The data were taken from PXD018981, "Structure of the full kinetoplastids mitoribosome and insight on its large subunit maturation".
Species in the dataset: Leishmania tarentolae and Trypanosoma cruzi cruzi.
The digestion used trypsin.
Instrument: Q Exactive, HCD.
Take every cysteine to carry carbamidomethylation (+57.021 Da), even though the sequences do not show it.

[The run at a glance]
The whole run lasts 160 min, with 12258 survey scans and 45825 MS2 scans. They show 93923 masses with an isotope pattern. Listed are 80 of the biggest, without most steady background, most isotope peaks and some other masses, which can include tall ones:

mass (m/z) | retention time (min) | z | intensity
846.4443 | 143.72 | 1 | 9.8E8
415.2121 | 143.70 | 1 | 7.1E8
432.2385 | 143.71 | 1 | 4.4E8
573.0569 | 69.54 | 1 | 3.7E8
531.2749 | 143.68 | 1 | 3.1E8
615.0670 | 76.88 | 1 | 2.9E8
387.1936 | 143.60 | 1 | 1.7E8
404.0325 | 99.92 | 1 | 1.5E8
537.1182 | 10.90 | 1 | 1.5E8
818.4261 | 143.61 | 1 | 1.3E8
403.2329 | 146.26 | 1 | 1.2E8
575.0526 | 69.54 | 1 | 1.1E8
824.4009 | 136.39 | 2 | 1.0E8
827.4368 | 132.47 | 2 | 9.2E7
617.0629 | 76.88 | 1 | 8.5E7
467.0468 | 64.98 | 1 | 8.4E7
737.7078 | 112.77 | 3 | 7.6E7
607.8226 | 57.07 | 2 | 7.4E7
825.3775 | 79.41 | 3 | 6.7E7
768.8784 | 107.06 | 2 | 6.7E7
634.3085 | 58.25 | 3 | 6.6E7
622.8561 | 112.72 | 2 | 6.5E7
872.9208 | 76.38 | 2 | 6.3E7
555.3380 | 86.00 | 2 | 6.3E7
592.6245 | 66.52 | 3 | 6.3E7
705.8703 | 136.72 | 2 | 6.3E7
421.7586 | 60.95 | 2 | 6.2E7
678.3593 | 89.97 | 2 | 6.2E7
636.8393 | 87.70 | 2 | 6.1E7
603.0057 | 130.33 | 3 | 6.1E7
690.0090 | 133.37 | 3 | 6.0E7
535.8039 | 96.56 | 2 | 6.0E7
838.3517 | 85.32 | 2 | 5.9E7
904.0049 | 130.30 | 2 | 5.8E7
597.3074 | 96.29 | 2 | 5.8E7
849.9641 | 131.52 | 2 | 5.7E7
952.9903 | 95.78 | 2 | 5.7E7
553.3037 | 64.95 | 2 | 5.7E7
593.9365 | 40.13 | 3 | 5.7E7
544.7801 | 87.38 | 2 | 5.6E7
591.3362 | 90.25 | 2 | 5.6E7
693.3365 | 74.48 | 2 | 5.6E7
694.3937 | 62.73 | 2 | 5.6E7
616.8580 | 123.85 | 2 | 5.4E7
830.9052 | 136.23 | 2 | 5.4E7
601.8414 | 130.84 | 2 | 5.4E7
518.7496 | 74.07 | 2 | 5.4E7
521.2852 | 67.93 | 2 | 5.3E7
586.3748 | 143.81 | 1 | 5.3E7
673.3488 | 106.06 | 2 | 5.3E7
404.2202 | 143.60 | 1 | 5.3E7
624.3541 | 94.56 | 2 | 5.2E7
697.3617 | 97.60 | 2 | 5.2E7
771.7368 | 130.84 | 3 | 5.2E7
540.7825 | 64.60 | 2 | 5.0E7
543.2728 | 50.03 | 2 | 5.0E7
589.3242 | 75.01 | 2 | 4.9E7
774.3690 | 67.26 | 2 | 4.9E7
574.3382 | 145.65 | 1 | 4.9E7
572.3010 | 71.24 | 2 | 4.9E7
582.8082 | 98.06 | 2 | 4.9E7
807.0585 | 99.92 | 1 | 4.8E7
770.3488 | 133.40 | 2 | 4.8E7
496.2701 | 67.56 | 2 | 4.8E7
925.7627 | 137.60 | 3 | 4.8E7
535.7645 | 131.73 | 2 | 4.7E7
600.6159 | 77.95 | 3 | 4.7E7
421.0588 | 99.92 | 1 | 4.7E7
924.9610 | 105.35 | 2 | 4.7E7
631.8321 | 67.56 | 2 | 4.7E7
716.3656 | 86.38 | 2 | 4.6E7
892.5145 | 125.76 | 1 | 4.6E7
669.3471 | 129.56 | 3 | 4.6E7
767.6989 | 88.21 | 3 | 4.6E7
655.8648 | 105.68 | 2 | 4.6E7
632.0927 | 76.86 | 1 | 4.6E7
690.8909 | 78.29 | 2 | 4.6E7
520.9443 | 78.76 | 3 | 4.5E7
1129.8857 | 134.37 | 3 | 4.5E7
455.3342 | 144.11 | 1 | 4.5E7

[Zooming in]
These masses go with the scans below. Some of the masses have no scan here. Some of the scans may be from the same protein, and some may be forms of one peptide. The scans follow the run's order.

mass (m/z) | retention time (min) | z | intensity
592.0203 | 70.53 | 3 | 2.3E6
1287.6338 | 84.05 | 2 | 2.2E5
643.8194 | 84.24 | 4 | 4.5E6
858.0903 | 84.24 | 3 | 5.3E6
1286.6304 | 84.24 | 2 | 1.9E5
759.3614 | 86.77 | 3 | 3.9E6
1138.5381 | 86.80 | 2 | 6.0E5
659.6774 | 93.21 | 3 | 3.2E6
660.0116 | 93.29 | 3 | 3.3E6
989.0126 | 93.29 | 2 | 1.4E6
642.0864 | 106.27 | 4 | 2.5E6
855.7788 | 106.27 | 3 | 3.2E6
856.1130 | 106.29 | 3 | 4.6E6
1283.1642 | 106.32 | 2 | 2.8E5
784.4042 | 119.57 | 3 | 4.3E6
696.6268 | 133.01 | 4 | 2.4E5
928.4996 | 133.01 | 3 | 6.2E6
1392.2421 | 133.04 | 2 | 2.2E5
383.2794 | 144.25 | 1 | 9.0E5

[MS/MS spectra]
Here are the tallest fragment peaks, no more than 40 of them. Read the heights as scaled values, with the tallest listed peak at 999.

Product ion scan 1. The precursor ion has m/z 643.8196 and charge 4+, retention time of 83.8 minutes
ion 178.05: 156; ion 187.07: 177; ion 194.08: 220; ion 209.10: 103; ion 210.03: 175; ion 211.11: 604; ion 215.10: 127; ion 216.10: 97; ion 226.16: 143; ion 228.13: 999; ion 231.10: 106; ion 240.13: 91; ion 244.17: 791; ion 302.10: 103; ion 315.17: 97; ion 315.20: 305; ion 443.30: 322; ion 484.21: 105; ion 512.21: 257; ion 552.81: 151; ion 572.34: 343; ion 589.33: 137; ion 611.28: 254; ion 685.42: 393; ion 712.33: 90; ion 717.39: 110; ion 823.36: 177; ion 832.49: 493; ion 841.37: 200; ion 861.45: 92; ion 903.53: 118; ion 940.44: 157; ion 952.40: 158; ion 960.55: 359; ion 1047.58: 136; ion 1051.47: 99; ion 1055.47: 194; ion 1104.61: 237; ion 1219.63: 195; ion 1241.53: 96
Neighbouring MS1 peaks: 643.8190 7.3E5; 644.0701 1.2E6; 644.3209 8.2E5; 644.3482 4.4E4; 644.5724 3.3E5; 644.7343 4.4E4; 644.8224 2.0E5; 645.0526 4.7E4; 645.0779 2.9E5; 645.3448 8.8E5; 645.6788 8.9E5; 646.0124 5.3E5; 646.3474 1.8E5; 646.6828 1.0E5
Shortlist:
1) VQSTDAHVTEVDADGSGAFLEKAPK, probability 99%
Protein: TRUD domain-containing protein (LtaPh_1112700, A0A640KAZ6)
Peaks accounted for: {"244.17": "y2+", "315.20": "y3+", "443.30": "y4+", "572.34": "y5+", "685.42": "y6+", "832.49": "y7+", "903.53": "y8+", "960.55": "y9+", "1047.58": "y10+", "1104.61": "y11+", "552.81": "y11++", "1219.63": "y12+", "228.13": "b2+", "315.17": "b3+", "226.16": "y2-H2O+", "211.11": "b2-NH3+", "1051.47": "b10-NH3+", "187.07": "internal DA", "209.10": "internal AH", "215.10": "internal VD", "216.10": "internal QS", "231.10": "internal TE", "302.10": "internal DAD"}

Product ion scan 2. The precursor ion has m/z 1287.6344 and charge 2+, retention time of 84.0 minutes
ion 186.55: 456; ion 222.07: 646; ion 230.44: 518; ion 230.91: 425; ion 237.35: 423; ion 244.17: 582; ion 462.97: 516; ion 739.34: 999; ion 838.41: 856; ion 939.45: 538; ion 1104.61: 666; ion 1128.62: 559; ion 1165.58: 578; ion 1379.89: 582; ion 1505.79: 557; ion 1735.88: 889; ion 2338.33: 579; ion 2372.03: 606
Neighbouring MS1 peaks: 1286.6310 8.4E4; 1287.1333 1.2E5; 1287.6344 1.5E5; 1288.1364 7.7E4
Shortlist:
1) VQSTDAHVTEVDADGSGAFLEKAPK isolated at M+2, probability 60%
Protein: TRUD domain-containing protein (LtaPh_1112700, A0A640KAZ6), if the peptide is right
Peaks accounted for: {"244.17": "y2+", "1104.61": "y11+", "739.34": "b7+", "838.41": "b8+", "939.45": "b9+"}

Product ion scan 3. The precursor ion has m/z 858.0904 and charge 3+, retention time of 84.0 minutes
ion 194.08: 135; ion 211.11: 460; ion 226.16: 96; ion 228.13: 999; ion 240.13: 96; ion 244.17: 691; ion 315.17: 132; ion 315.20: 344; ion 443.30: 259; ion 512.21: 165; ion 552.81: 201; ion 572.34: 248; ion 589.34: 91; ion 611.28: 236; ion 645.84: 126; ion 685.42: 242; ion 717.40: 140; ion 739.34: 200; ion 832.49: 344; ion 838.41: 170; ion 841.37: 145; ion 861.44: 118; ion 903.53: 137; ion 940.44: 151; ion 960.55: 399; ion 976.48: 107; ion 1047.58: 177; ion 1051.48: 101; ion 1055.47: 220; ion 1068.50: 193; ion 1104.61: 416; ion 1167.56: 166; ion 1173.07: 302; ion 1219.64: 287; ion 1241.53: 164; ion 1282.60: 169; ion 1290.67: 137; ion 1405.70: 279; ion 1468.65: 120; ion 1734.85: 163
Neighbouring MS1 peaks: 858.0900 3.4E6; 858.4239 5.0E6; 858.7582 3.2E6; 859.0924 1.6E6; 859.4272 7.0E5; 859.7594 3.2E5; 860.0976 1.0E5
The same neutral mass as scan 1, in a different charge state and at about the same time. The peaks in common include scan 1's y6+, y7+, y8+, y9+, y10+, y11+, y11++ and y12+.
Shortlist:
1) VQSTDAHVTEVDADGSGAFLEKAPK, probability 99%
Protein: TRUD domain-containing protein (LtaPh_1112700, A0A640KAZ6)
Peaks accounted for: {"244.17": "y2+", "315.20": "y3+", "443.30": "y4+", "572.34": "y5+", "685.42": "y6+", "832.49": "y7+", "903.53": "y8+", "960.55": "y9+", "1047.58": "y10+", "1104.61": "y11+", "552.81": "y11++", "1219.64": "y12+", "1290.67": "y13+", "645.84": "y13++", "1405.70": "y14+", "1734.85": "y17+", "1173.07": "y23++", "228.13": "b2+", "315.17": "b3+", "739.34": "b7+", "838.41": "b8+", "1068.50": "b10+", "1167.56": "b11+", "1282.60": "b12+", "1468.65": "b14+", "226.16": "y2-H2O+", "211.11": "b2-NH3+", "1051.48": "b10-NH3+"}

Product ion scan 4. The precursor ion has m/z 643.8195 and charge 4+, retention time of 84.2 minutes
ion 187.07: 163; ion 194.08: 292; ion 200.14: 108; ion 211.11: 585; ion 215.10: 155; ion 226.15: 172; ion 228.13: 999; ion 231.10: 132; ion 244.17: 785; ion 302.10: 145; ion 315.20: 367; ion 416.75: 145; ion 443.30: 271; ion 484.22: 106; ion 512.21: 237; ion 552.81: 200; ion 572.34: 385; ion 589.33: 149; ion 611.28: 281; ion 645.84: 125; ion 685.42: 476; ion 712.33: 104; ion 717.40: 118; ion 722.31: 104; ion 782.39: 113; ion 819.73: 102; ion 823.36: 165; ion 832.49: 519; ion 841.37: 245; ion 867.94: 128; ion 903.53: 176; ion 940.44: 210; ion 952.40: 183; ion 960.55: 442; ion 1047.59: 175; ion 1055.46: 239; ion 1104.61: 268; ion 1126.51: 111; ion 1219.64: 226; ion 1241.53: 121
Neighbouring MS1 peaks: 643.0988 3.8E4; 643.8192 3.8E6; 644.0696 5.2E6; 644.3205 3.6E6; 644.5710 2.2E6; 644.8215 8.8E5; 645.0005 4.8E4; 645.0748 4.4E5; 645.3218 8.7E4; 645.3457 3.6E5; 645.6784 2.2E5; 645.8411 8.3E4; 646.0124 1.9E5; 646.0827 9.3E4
The same precursor as scan 1 and at about the same time. Recurring here: that scan's y6+, y7+, y8+, y9+, y10+, y11+, y11++ and y12+.
Shortlist:
1) VQSTDAHVTEVDADGSGAFLEKAPK, probability 99%
Protein: TRUD domain-containing protein (LtaPh_1112700, A0A640KAZ6)
Peaks accounted for: {"244.17": "y2+", "315.20": "y3+", "443.30": "y4+", "572.34": "y5+", "685.42": "y6+", "832.49": "y7+", "416.75": "y7++", "903.53": "y8+", "960.55": "y9+", "1047.59": "y10+", "1104.61": "y11+", "552.81": "y11++", "1219.64": "y12+", "645.84": "y13++", "867.94": "y17++", "782.39": "y23+++", "228.13": "b2+", "226.15": "y2-H2O+", "211.11": "b2-NH3+", "722.31": "b7-NH3+", "200.14": "a2+", "187.07": "internal DA", "215.10": "internal VD", "231.10": "internal TE", "302.10": "internal DAD"}

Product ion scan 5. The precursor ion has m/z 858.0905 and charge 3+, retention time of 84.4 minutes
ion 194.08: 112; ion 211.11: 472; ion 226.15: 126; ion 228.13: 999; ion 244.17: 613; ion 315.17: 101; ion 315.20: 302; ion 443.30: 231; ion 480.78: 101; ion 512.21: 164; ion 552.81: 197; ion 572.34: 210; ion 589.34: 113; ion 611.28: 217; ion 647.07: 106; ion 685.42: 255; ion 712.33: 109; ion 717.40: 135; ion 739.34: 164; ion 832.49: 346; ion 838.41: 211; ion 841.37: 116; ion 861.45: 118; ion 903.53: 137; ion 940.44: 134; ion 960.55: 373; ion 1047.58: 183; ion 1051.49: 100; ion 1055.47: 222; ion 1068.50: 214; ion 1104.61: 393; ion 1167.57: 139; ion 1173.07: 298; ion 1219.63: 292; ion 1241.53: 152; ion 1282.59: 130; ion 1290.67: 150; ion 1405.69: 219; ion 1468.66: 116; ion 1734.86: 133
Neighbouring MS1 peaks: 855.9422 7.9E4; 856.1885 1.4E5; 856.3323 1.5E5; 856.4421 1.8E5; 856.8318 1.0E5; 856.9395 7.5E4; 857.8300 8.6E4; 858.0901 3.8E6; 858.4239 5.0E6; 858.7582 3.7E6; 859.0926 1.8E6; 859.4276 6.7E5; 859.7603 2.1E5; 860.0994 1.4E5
The same precursor as scan 3 and at about the same time. The peaks in common include that scan's y10+, y11+, y11++, y12+, y13+, y14+, y17+ and y23++.
Shortlist:
1) VQSTDAHVTEVDADGSGAFLEKAPK, probability 99%
Protein: TRUD domain-containing protein (LtaPh_1112700, A0A640KAZ6)
Peaks accounted for: {"244.17": "y2+", "315.20": "y3+", "443.30": "y4+", "572.34": "y5+", "685.42": "y6+", "832.49": "y7+", "903.53": "y8+", "960.55": "y9+", "480.78": "y9++", "1047.58": "y10+", "1104.61": "y11+", "552.81": "y11++", "1219.63": "y12+", "1290.67": "y13+", "1405.69": "y14+", "1734.86": "y17+", "1173.07": "y23++", "228.13": "b2+", "315.17": "b3+", "739.34": "b7+", "838.41": "b8+", "1068.50": "b10+", "1167.57": "b11+", "1282.59": "b12+", "1468.66": "b14+", "226.15": "y2-H2O+", "211.11": "b2-NH3+"}

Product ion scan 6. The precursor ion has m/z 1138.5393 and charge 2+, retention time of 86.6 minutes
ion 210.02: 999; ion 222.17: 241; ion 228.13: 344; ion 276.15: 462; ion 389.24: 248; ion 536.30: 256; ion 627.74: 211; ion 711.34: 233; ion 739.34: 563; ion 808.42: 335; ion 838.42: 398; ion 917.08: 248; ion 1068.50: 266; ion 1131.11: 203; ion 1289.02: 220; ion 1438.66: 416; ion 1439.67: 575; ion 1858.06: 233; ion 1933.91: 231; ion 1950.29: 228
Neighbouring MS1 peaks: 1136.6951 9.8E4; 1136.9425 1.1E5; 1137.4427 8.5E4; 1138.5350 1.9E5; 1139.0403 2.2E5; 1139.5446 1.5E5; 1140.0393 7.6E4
Against scan 4, the neutral mass is about 296.18 Da lighter. Shared peaks include that scan's b2+. Moved by the same mass: scan 4's y5+ to 276.15 (y2+ here), y6+ to 389.24 (y3+ here), y7+ to 536.30 (y4+ here), y11+ to 808.42 (y8+ here).
Shortlist:
1) VQSTDAHVTEVDADGSGAFLEK, probability 90%
Protein: TRUD domain-containing protein (LtaPh_1112700, A0A640KAZ6)
Peaks accounted for: {"276.15": "y2+", "389.24": "y3+", "536.30": "y4+", "808.42": "y8+", "1438.66": "y14+", "228.13": "b2+", "739.34": "b7+", "838.42": "b8+", "1068.50": "b10+", "711.34": "a7+", "1439.67": "y14+ isotope"}

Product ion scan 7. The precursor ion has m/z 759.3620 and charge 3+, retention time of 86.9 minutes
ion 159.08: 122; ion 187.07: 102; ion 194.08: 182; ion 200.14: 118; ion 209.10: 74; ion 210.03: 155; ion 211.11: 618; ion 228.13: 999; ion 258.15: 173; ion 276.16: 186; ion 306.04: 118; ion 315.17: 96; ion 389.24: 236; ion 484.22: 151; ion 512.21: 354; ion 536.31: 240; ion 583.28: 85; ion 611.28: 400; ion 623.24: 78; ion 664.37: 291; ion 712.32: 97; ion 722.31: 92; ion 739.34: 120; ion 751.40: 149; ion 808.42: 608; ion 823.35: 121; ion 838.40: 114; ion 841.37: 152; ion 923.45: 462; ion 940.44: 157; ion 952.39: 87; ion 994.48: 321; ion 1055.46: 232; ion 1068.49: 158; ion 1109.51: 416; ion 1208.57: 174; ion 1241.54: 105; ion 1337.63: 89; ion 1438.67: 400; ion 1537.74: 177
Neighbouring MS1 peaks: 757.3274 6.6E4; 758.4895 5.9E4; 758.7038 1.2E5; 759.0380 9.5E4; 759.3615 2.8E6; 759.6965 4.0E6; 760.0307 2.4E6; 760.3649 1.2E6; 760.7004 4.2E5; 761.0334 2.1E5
The same neutral mass as scan 6, at another charge and at about the same time. Recurring here: scan 6's b7+, b8+, b10+, y2+, y3+, y4+, y8+ and y14+.
Shortlist:
1) VQSTDAHVTEVDADGSGAFLEK, probability 99%
Protein: TRUD domain-containing protein (LtaPh_1112700, A0A640KAZ6)
Peaks accounted for: {"276.16": "y2+", "389.24": "y3+", "536.31": "y4+", "664.37": "y6+", "751.40": "y7+", "808.42": "y8+", "923.45": "y9+", "994.48": "y10+", "1109.51": "y11+", "1208.57": "y12+", "1337.63": "y13+", "1438.67": "y14+", "1537.74": "y15+", "228.13": "b2+", "315.17": "b3+", "739.34": "b7+", "838.40": "b8+", "1068.49": "b10+", "258.15": "y2-H2O+", "211.11": "b2-NH3+", "722.31": "b7-NH3+", "200.14": "a2+", "159.08": "internal DA-CO", "187.07": "internal DA", "209.10": "internal AH"}

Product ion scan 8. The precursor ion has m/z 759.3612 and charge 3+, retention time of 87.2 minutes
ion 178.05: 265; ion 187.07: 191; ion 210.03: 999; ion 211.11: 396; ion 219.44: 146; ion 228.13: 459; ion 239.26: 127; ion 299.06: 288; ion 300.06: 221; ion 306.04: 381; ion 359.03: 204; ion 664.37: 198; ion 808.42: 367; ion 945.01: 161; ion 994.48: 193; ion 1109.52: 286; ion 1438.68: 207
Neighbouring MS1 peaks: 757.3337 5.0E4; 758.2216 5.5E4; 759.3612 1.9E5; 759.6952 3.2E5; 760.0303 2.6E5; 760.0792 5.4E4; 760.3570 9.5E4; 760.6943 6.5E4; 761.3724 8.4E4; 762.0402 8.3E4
The same neutral mass as scan 6, at another charge. Recurring here: scan 6's b2+, y8+ and y14+.
Shortlist:
1) VQSTDAHVTEVDADGSGAFLEK, probability 90%
Protein: TRUD domain-containing protein (LtaPh_1112700, A0A640KAZ6)
Peaks accounted for: {"664.37": "y6+", "808.42": "y8+", "994.48": "y10+", "1109.52": "y11+", "1438.68": "y14+", "228.13": "b2+", "211.11": "b2-NH3+", "187.07": "internal DA"}

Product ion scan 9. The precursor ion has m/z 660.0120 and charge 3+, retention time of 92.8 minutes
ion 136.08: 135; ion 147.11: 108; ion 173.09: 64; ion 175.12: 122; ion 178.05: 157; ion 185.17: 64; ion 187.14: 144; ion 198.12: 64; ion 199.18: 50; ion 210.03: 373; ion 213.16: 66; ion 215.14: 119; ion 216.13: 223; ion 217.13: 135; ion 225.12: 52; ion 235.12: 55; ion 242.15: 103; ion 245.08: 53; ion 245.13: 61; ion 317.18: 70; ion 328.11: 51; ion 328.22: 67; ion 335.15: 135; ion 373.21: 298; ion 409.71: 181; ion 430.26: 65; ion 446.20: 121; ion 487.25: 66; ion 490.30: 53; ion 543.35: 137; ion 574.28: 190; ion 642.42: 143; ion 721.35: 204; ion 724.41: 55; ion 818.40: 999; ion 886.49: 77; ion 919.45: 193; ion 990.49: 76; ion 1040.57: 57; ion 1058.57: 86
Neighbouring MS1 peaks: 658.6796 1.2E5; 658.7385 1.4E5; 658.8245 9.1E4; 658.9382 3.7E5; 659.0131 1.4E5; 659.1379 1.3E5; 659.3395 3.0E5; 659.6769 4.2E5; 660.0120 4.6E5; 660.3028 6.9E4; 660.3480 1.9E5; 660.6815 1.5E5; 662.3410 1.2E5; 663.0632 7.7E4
Shortlist:
1) SKTLLVEDTATPFSNPEK isolated at M+1, probability 99%
Protein: TRUD domain-containing protein (LtaPh_1112700, A0A640KAZ6)
Peaks accounted for: {"147.11": "y1+", "373.21": "y3+", "487.25": "y4+", "574.28": "y5+", "721.35": "y6+", "818.40": "y7+", "409.71": "y7++", "919.45": "y8+", "990.49": "y9+", "216.13": "b2+", "317.18": "b3+", "430.26": "b4+", "543.35": "b5+", "642.42": "b6+", "886.49": "b8+", "1058.57": "b10+", "198.12": "b2-H2O+", "1040.57": "b10-H2O+", "173.09": "internal TA", "185.17": "internal LV-CO", "187.14": "internal TL-CO", "213.16": "internal LV", "215.14": "internal TL", "217.13": "internal PF-CO", "245.08": "internal ED", "245.13": "internal PF", "328.22": "internal TLL", "446.20": "internal PFSN"}

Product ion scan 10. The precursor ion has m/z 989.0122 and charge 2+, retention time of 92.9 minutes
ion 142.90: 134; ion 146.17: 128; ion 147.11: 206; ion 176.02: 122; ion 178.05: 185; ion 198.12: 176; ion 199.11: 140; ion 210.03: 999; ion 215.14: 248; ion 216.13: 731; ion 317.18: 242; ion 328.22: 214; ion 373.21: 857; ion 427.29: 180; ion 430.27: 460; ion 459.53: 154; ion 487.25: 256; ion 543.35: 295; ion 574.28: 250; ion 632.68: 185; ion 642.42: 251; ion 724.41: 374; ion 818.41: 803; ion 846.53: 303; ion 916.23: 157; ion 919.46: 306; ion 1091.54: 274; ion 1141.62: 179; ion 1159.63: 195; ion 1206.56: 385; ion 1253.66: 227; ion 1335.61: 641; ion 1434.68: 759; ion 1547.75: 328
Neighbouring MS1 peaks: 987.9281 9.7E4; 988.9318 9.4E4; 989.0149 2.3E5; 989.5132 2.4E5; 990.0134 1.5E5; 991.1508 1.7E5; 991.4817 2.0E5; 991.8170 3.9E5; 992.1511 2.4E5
Shortlist:
1) SKTLLVEDTATPFSNPEK, probability 99%
Protein: TRUD domain-containing protein (LtaPh_1112700, A0A640KAZ6)
Peaks accounted for: {"147.11": "y1+", "373.21": "y3+", "487.25": "y4+", "574.28": "y5+", "818.41": "y7+", "919.46": "y8+", "1091.54": "y10+", "1206.56": "y11+", "1335.61": "y12+", "1434.68": "y13+", "1547.75": "y14+", "216.13": "b2+", "317.18": "b3+", "430.27": "b4+", "543.35": "b5+", "642.42": "b6+", "1159.63": "b11+", "198.12": "b2-H2O+", "199.11": "b2-NH3+", "1141.62": "b11-H2O+", "215.14": "internal TL", "328.22": "internal TLL"}

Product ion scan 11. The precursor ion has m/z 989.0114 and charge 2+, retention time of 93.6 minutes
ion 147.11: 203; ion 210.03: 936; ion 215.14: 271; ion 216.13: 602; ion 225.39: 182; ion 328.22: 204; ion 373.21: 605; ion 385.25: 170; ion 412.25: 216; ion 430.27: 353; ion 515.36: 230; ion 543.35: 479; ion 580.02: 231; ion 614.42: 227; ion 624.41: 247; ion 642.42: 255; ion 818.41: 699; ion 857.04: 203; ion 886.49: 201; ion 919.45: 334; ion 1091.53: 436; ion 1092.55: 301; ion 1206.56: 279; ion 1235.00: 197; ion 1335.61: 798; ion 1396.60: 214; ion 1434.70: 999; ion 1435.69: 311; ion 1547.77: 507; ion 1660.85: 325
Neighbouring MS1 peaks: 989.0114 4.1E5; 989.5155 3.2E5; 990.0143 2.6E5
Same precursor as scan 10. Recurring here: scan 10's y1+, y3+, y7+, y8+, y10+, y11+, y12+ and y14+.
Shortlist:
1) SKTLLVEDTATPFSNPEK, probability 99%
Protein: TRUD domain-containing protein (LtaPh_1112700, A0A640KAZ6)
Peaks accounted for: {"147.11": "y1+", "373.21": "y3+", "818.41": "y7+", "919.45": "y8+", "1091.53": "y10+", "1206.56": "y11+", "1335.61": "y12+", "1547.77": "y14+", "1660.85": "y15+", "216.13": "b2+", "430.27": "b4+", "543.35": "b5+", "642.42": "b6+", "886.49": "b8+", "412.25": "b4-H2O+", "624.41": "b6-H2O+", "515.36": "a5+", "614.42": "a6+", "215.14": "internal TL", "328.22": "internal TLL"}

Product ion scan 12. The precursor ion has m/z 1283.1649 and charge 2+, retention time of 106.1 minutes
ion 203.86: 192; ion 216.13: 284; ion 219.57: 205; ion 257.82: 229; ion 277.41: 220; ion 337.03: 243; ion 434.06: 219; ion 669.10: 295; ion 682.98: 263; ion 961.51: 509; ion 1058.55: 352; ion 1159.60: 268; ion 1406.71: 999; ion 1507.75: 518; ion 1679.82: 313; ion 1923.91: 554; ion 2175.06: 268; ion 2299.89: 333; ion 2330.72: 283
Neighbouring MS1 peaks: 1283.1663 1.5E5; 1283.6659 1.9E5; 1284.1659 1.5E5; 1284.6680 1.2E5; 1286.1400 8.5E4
Against scan 10, the neutral mass is about 588.31 Da heavier. Shared peaks include scan 10's b2+. Shifted by that mass: that scan's y3+ to 961.51 (y8+ here), y7+ to 1406.71 (y12+ here), y8+ to 1507.75 (y13+ here), y12+ to 1923.91 (y17+ here).
Shortlist:
1) SKTLLVEDTATPFSNPEKTFSPR, probability 90%
Protein: TRUD domain-containing protein (LtaPh_1112700, A0A640KAZ6)
Peaks accounted for: {"961.51": "y8+", "1406.71": "y12+", "1507.75": "y13+", "1923.91": "y17+", "216.13": "b2+"}

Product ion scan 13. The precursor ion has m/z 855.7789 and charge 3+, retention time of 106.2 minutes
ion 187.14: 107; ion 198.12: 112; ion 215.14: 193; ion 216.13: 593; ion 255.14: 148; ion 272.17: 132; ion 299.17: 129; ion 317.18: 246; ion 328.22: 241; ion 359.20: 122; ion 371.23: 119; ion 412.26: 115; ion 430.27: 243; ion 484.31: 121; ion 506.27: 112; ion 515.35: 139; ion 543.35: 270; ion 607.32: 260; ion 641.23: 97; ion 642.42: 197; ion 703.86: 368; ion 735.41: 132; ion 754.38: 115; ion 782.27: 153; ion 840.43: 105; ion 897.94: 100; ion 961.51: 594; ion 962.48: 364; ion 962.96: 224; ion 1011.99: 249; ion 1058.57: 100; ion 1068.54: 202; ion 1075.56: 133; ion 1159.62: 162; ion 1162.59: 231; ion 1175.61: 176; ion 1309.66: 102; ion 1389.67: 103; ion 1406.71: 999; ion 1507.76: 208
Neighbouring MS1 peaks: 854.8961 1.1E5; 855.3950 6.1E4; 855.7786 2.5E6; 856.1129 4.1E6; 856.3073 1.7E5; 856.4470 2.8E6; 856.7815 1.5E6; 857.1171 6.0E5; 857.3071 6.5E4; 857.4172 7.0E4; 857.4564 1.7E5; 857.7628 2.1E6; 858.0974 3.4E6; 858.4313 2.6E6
Same neutral mass as scan 12, in a different charge state and at about the same time. The peaks in common include that scan's b2+, y8+, y12+ and y13+.
Shortlist:
1) SKTLLVEDTATPFSNPEKTFSPR, probability 99%
Protein: TRUD domain-containing protein (LtaPh_1112700, A0A640KAZ6)
Peaks accounted for: {"272.17": "y2+", "359.20": "y3+", "506.27": "y4+", "607.32": "y5+", "735.41": "y6+", "961.51": "y8+", "1075.56": "y9+", "1162.59": "y10+", "1309.66": "y11+", "1406.71": "y12+", "703.86": "y12++", "1507.76": "y13+", "754.38": "y13++", "840.43": "y15++", "897.94": "y16++", "1011.99": "y18++", "1068.54": "y19++", "1175.61": "y21++", "216.13": "b2+", "317.18": "b3+", "430.27": "b4+", "543.35": "b5+", "642.42": "b6+", "1058.57": "b10+", "1159.62": "b11+", "255.14": "y2-NH3+", "1389.67": "y12-NH3+", "198.12": "b2-H2O+", "299.17": "b3-H2O+", "412.26": "b4-H2O+", "515.35": "a5+", "187.14": "internal TL-CO", "215.14": "internal TL", "328.22": "internal TLL"}

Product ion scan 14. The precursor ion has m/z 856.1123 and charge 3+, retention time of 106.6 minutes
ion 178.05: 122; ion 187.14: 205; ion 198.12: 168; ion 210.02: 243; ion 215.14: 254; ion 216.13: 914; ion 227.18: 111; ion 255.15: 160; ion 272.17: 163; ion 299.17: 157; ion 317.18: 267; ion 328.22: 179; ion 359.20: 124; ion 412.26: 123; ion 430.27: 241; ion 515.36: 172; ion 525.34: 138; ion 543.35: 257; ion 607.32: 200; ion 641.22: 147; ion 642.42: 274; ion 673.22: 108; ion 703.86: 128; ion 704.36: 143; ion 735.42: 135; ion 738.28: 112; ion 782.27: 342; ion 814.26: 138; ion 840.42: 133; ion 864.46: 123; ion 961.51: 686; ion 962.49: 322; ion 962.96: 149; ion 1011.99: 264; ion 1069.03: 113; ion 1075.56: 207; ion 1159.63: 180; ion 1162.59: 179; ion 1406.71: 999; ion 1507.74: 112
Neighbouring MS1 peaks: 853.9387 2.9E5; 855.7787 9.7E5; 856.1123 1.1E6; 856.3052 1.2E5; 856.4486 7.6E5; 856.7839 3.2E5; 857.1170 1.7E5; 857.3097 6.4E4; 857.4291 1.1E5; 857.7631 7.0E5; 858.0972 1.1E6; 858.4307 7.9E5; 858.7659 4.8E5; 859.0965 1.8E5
Shortlist:
1) SKTLLVEDTATPFSNPEKTFSPR isolated at M+1, probability 99%
Protein: TRUD domain-containing protein (LtaPh_1112700, A0A640KAZ6)
Peaks accounted for: {"272.17": "y2+", "359.20": "y3+", "607.32": "y5+", "735.42": "y6+", "864.46": "y7+", "961.51": "y8+", "1075.56": "y9+", "1162.59": "y10+", "1406.71": "y12+", "703.86": "y12++", "840.42": "y15++", "1011.99": "y18++", "216.13": "b2+", "317.18": "b3+", "430.27": "b4+", "543.35": "b5+", "642.42": "b6+", "255.15": "y2-NH3+", "198.12": "b2-H2O+", "299.17": "b3-H2O+", "412.26": "b4-H2O+", "525.34": "b5-H2O+", "515.36": "a5+", "187.14": "internal TL-CO", "215.14": "internal TL", "227.18": "internal LL", "328.22": "internal TLL", "704.36": "y12++ isotope"}

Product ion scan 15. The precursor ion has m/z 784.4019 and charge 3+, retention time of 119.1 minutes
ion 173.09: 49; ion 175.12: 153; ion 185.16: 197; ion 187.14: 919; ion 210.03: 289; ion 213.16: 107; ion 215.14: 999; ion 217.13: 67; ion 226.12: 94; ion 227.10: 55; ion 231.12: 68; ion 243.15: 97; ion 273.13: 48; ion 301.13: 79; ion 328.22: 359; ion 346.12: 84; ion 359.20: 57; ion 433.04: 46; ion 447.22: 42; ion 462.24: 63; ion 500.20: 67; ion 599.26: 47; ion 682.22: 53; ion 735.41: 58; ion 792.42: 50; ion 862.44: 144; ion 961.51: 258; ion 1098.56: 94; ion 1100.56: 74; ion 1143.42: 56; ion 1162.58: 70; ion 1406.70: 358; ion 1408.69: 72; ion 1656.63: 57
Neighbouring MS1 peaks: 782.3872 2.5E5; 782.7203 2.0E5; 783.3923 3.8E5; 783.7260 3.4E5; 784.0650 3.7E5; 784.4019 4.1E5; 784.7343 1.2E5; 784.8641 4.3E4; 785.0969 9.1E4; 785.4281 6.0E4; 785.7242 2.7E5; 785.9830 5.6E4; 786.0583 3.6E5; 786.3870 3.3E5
Shortlist:
1) TLLVEDTATPFSNPEKTFSPR isolated at M+1, probability 90%
Protein: TRUD domain-containing protein (LtaPh_1112700, A0A640KAZ6)
Peaks accounted for: {"175.12": "y1+", "359.20": "y3+", "735.41": "y6+", "961.51": "y8+", "1162.58": "y10+", "1406.70": "y12+", "215.14": "b2+", "328.22": "b3+", "187.14": "a2+", "173.09": "internal TA", "185.16": "internal LV-CO", "213.16": "internal LV", "227.10": "internal PE", "346.12": "internal EDT"}

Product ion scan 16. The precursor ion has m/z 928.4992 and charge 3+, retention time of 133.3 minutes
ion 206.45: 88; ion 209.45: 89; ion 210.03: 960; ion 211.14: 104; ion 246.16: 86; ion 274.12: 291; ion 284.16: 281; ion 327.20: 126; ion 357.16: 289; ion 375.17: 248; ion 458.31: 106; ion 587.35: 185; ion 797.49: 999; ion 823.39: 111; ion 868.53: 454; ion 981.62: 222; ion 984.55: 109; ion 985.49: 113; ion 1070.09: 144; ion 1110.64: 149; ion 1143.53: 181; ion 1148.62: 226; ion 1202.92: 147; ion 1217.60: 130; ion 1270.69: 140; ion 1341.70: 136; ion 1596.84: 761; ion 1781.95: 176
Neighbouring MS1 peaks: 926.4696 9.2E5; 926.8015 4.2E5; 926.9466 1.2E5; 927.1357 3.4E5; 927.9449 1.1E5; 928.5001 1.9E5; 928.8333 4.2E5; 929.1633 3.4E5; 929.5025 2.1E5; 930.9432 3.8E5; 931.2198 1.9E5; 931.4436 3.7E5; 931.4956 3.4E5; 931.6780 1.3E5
Shortlist:
1) LCTLSATAALGKPSAACELAPLEAVIR, probability 99%
Protein: TRUD domain-containing protein (LtaPh_1112700, A0A640KAZ6)
Peaks accounted for: {"458.31": "y4+", "587.35": "y5+", "797.49": "y7+", "868.53": "y8+", "981.62": "y9+", "1110.64": "y10+", "1270.69": "y11+", "1341.70": "y12+", "1596.84": "y15+", "1781.95": "y17+", "1148.62": "y23++", "274.12": "b2+", "375.17": "b3+", "357.16": "b3-H2O+", "985.49": "b20-NH3++", "211.14": "internal PL"}

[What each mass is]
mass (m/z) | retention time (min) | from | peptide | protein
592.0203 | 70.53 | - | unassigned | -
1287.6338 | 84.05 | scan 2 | VQSTDAHVTEVDADGSGAFLEKAPK isolated at M+2 (uncertain) | TRUD domain-containing protein (A0A640KAZ6), if the peptide is right
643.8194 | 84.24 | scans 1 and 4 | VQSTDAHVTEVDADGSGAFLEKAPK | TRUD domain-containing protein (A0A640KAZ6)
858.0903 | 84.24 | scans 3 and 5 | VQSTDAHVTEVDADGSGAFLEKAPK | TRUD domain-containing protein (A0A640KAZ6)
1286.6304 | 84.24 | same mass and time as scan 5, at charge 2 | VQSTDAHVTEVDADGSGAFLEKAPK | TRUD domain-containing protein (A0A640KAZ6)
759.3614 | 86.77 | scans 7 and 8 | VQSTDAHVTEVDADGSGAFLEK | TRUD domain-containing protein (A0A640KAZ6)
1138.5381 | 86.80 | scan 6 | VQSTDAHVTEVDADGSGAFLEK | TRUD domain-containing protein (A0A640KAZ6)
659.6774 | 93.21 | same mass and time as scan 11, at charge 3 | SKTLLVEDTATPFSNPEK | TRUD domain-containing protein (A0A640KAZ6)
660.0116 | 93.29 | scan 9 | SKTLLVEDTATPFSNPEK isolated at M+1 | TRUD domain-containing protein (A0A640KAZ6)
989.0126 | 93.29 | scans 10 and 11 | SKTLLVEDTATPFSNPEK | TRUD domain-containing protein (A0A640KAZ6)
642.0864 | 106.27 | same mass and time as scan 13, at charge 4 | SKTLLVEDTATPFSNPEKTFSPR | TRUD domain-containing protein (A0A640KAZ6)
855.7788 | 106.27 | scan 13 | SKTLLVEDTATPFSNPEKTFSPR | TRUD domain-containing protein (A0A640KAZ6)
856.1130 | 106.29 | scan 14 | SKTLLVEDTATPFSNPEKTFSPR isolated at M+1 | TRUD domain-containing protein (A0A640KAZ6)
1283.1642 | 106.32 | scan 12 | SKTLLVEDTATPFSNPEKTFSPR | TRUD domain-containing protein (A0A640KAZ6)
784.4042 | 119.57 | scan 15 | TLLVEDTATPFSNPEKTFSPR isolated at M+1 | TRUD domain-containing protein (A0A640KAZ6)
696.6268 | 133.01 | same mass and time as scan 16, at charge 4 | LCTLSATAALGKPSAACELAPLEAVIR | TRUD domain-containing protein (A0A640KAZ6)
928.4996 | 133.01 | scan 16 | LCTLSATAALGKPSAACELAPLEAVIR | TRUD domain-containing protein (A0A640KAZ6)
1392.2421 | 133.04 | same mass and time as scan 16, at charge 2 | LCTLSATAALGKPSAACELAPLEAVIR | TRUD domain-containing protein (A0A640KAZ6)
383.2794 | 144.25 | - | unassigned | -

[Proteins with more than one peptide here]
- Scans 1, 3, 4, 5, 6, 7, 8, 9, 10, 11, 12, 13, 14, 15 and 16: 6 peptides of TRUD domain-containing protein (LtaPh_1112700, A0A640KAZ6). These scans cover residues 52-103 and 112-134 of its 618 residues. Scan 2 may belong here too.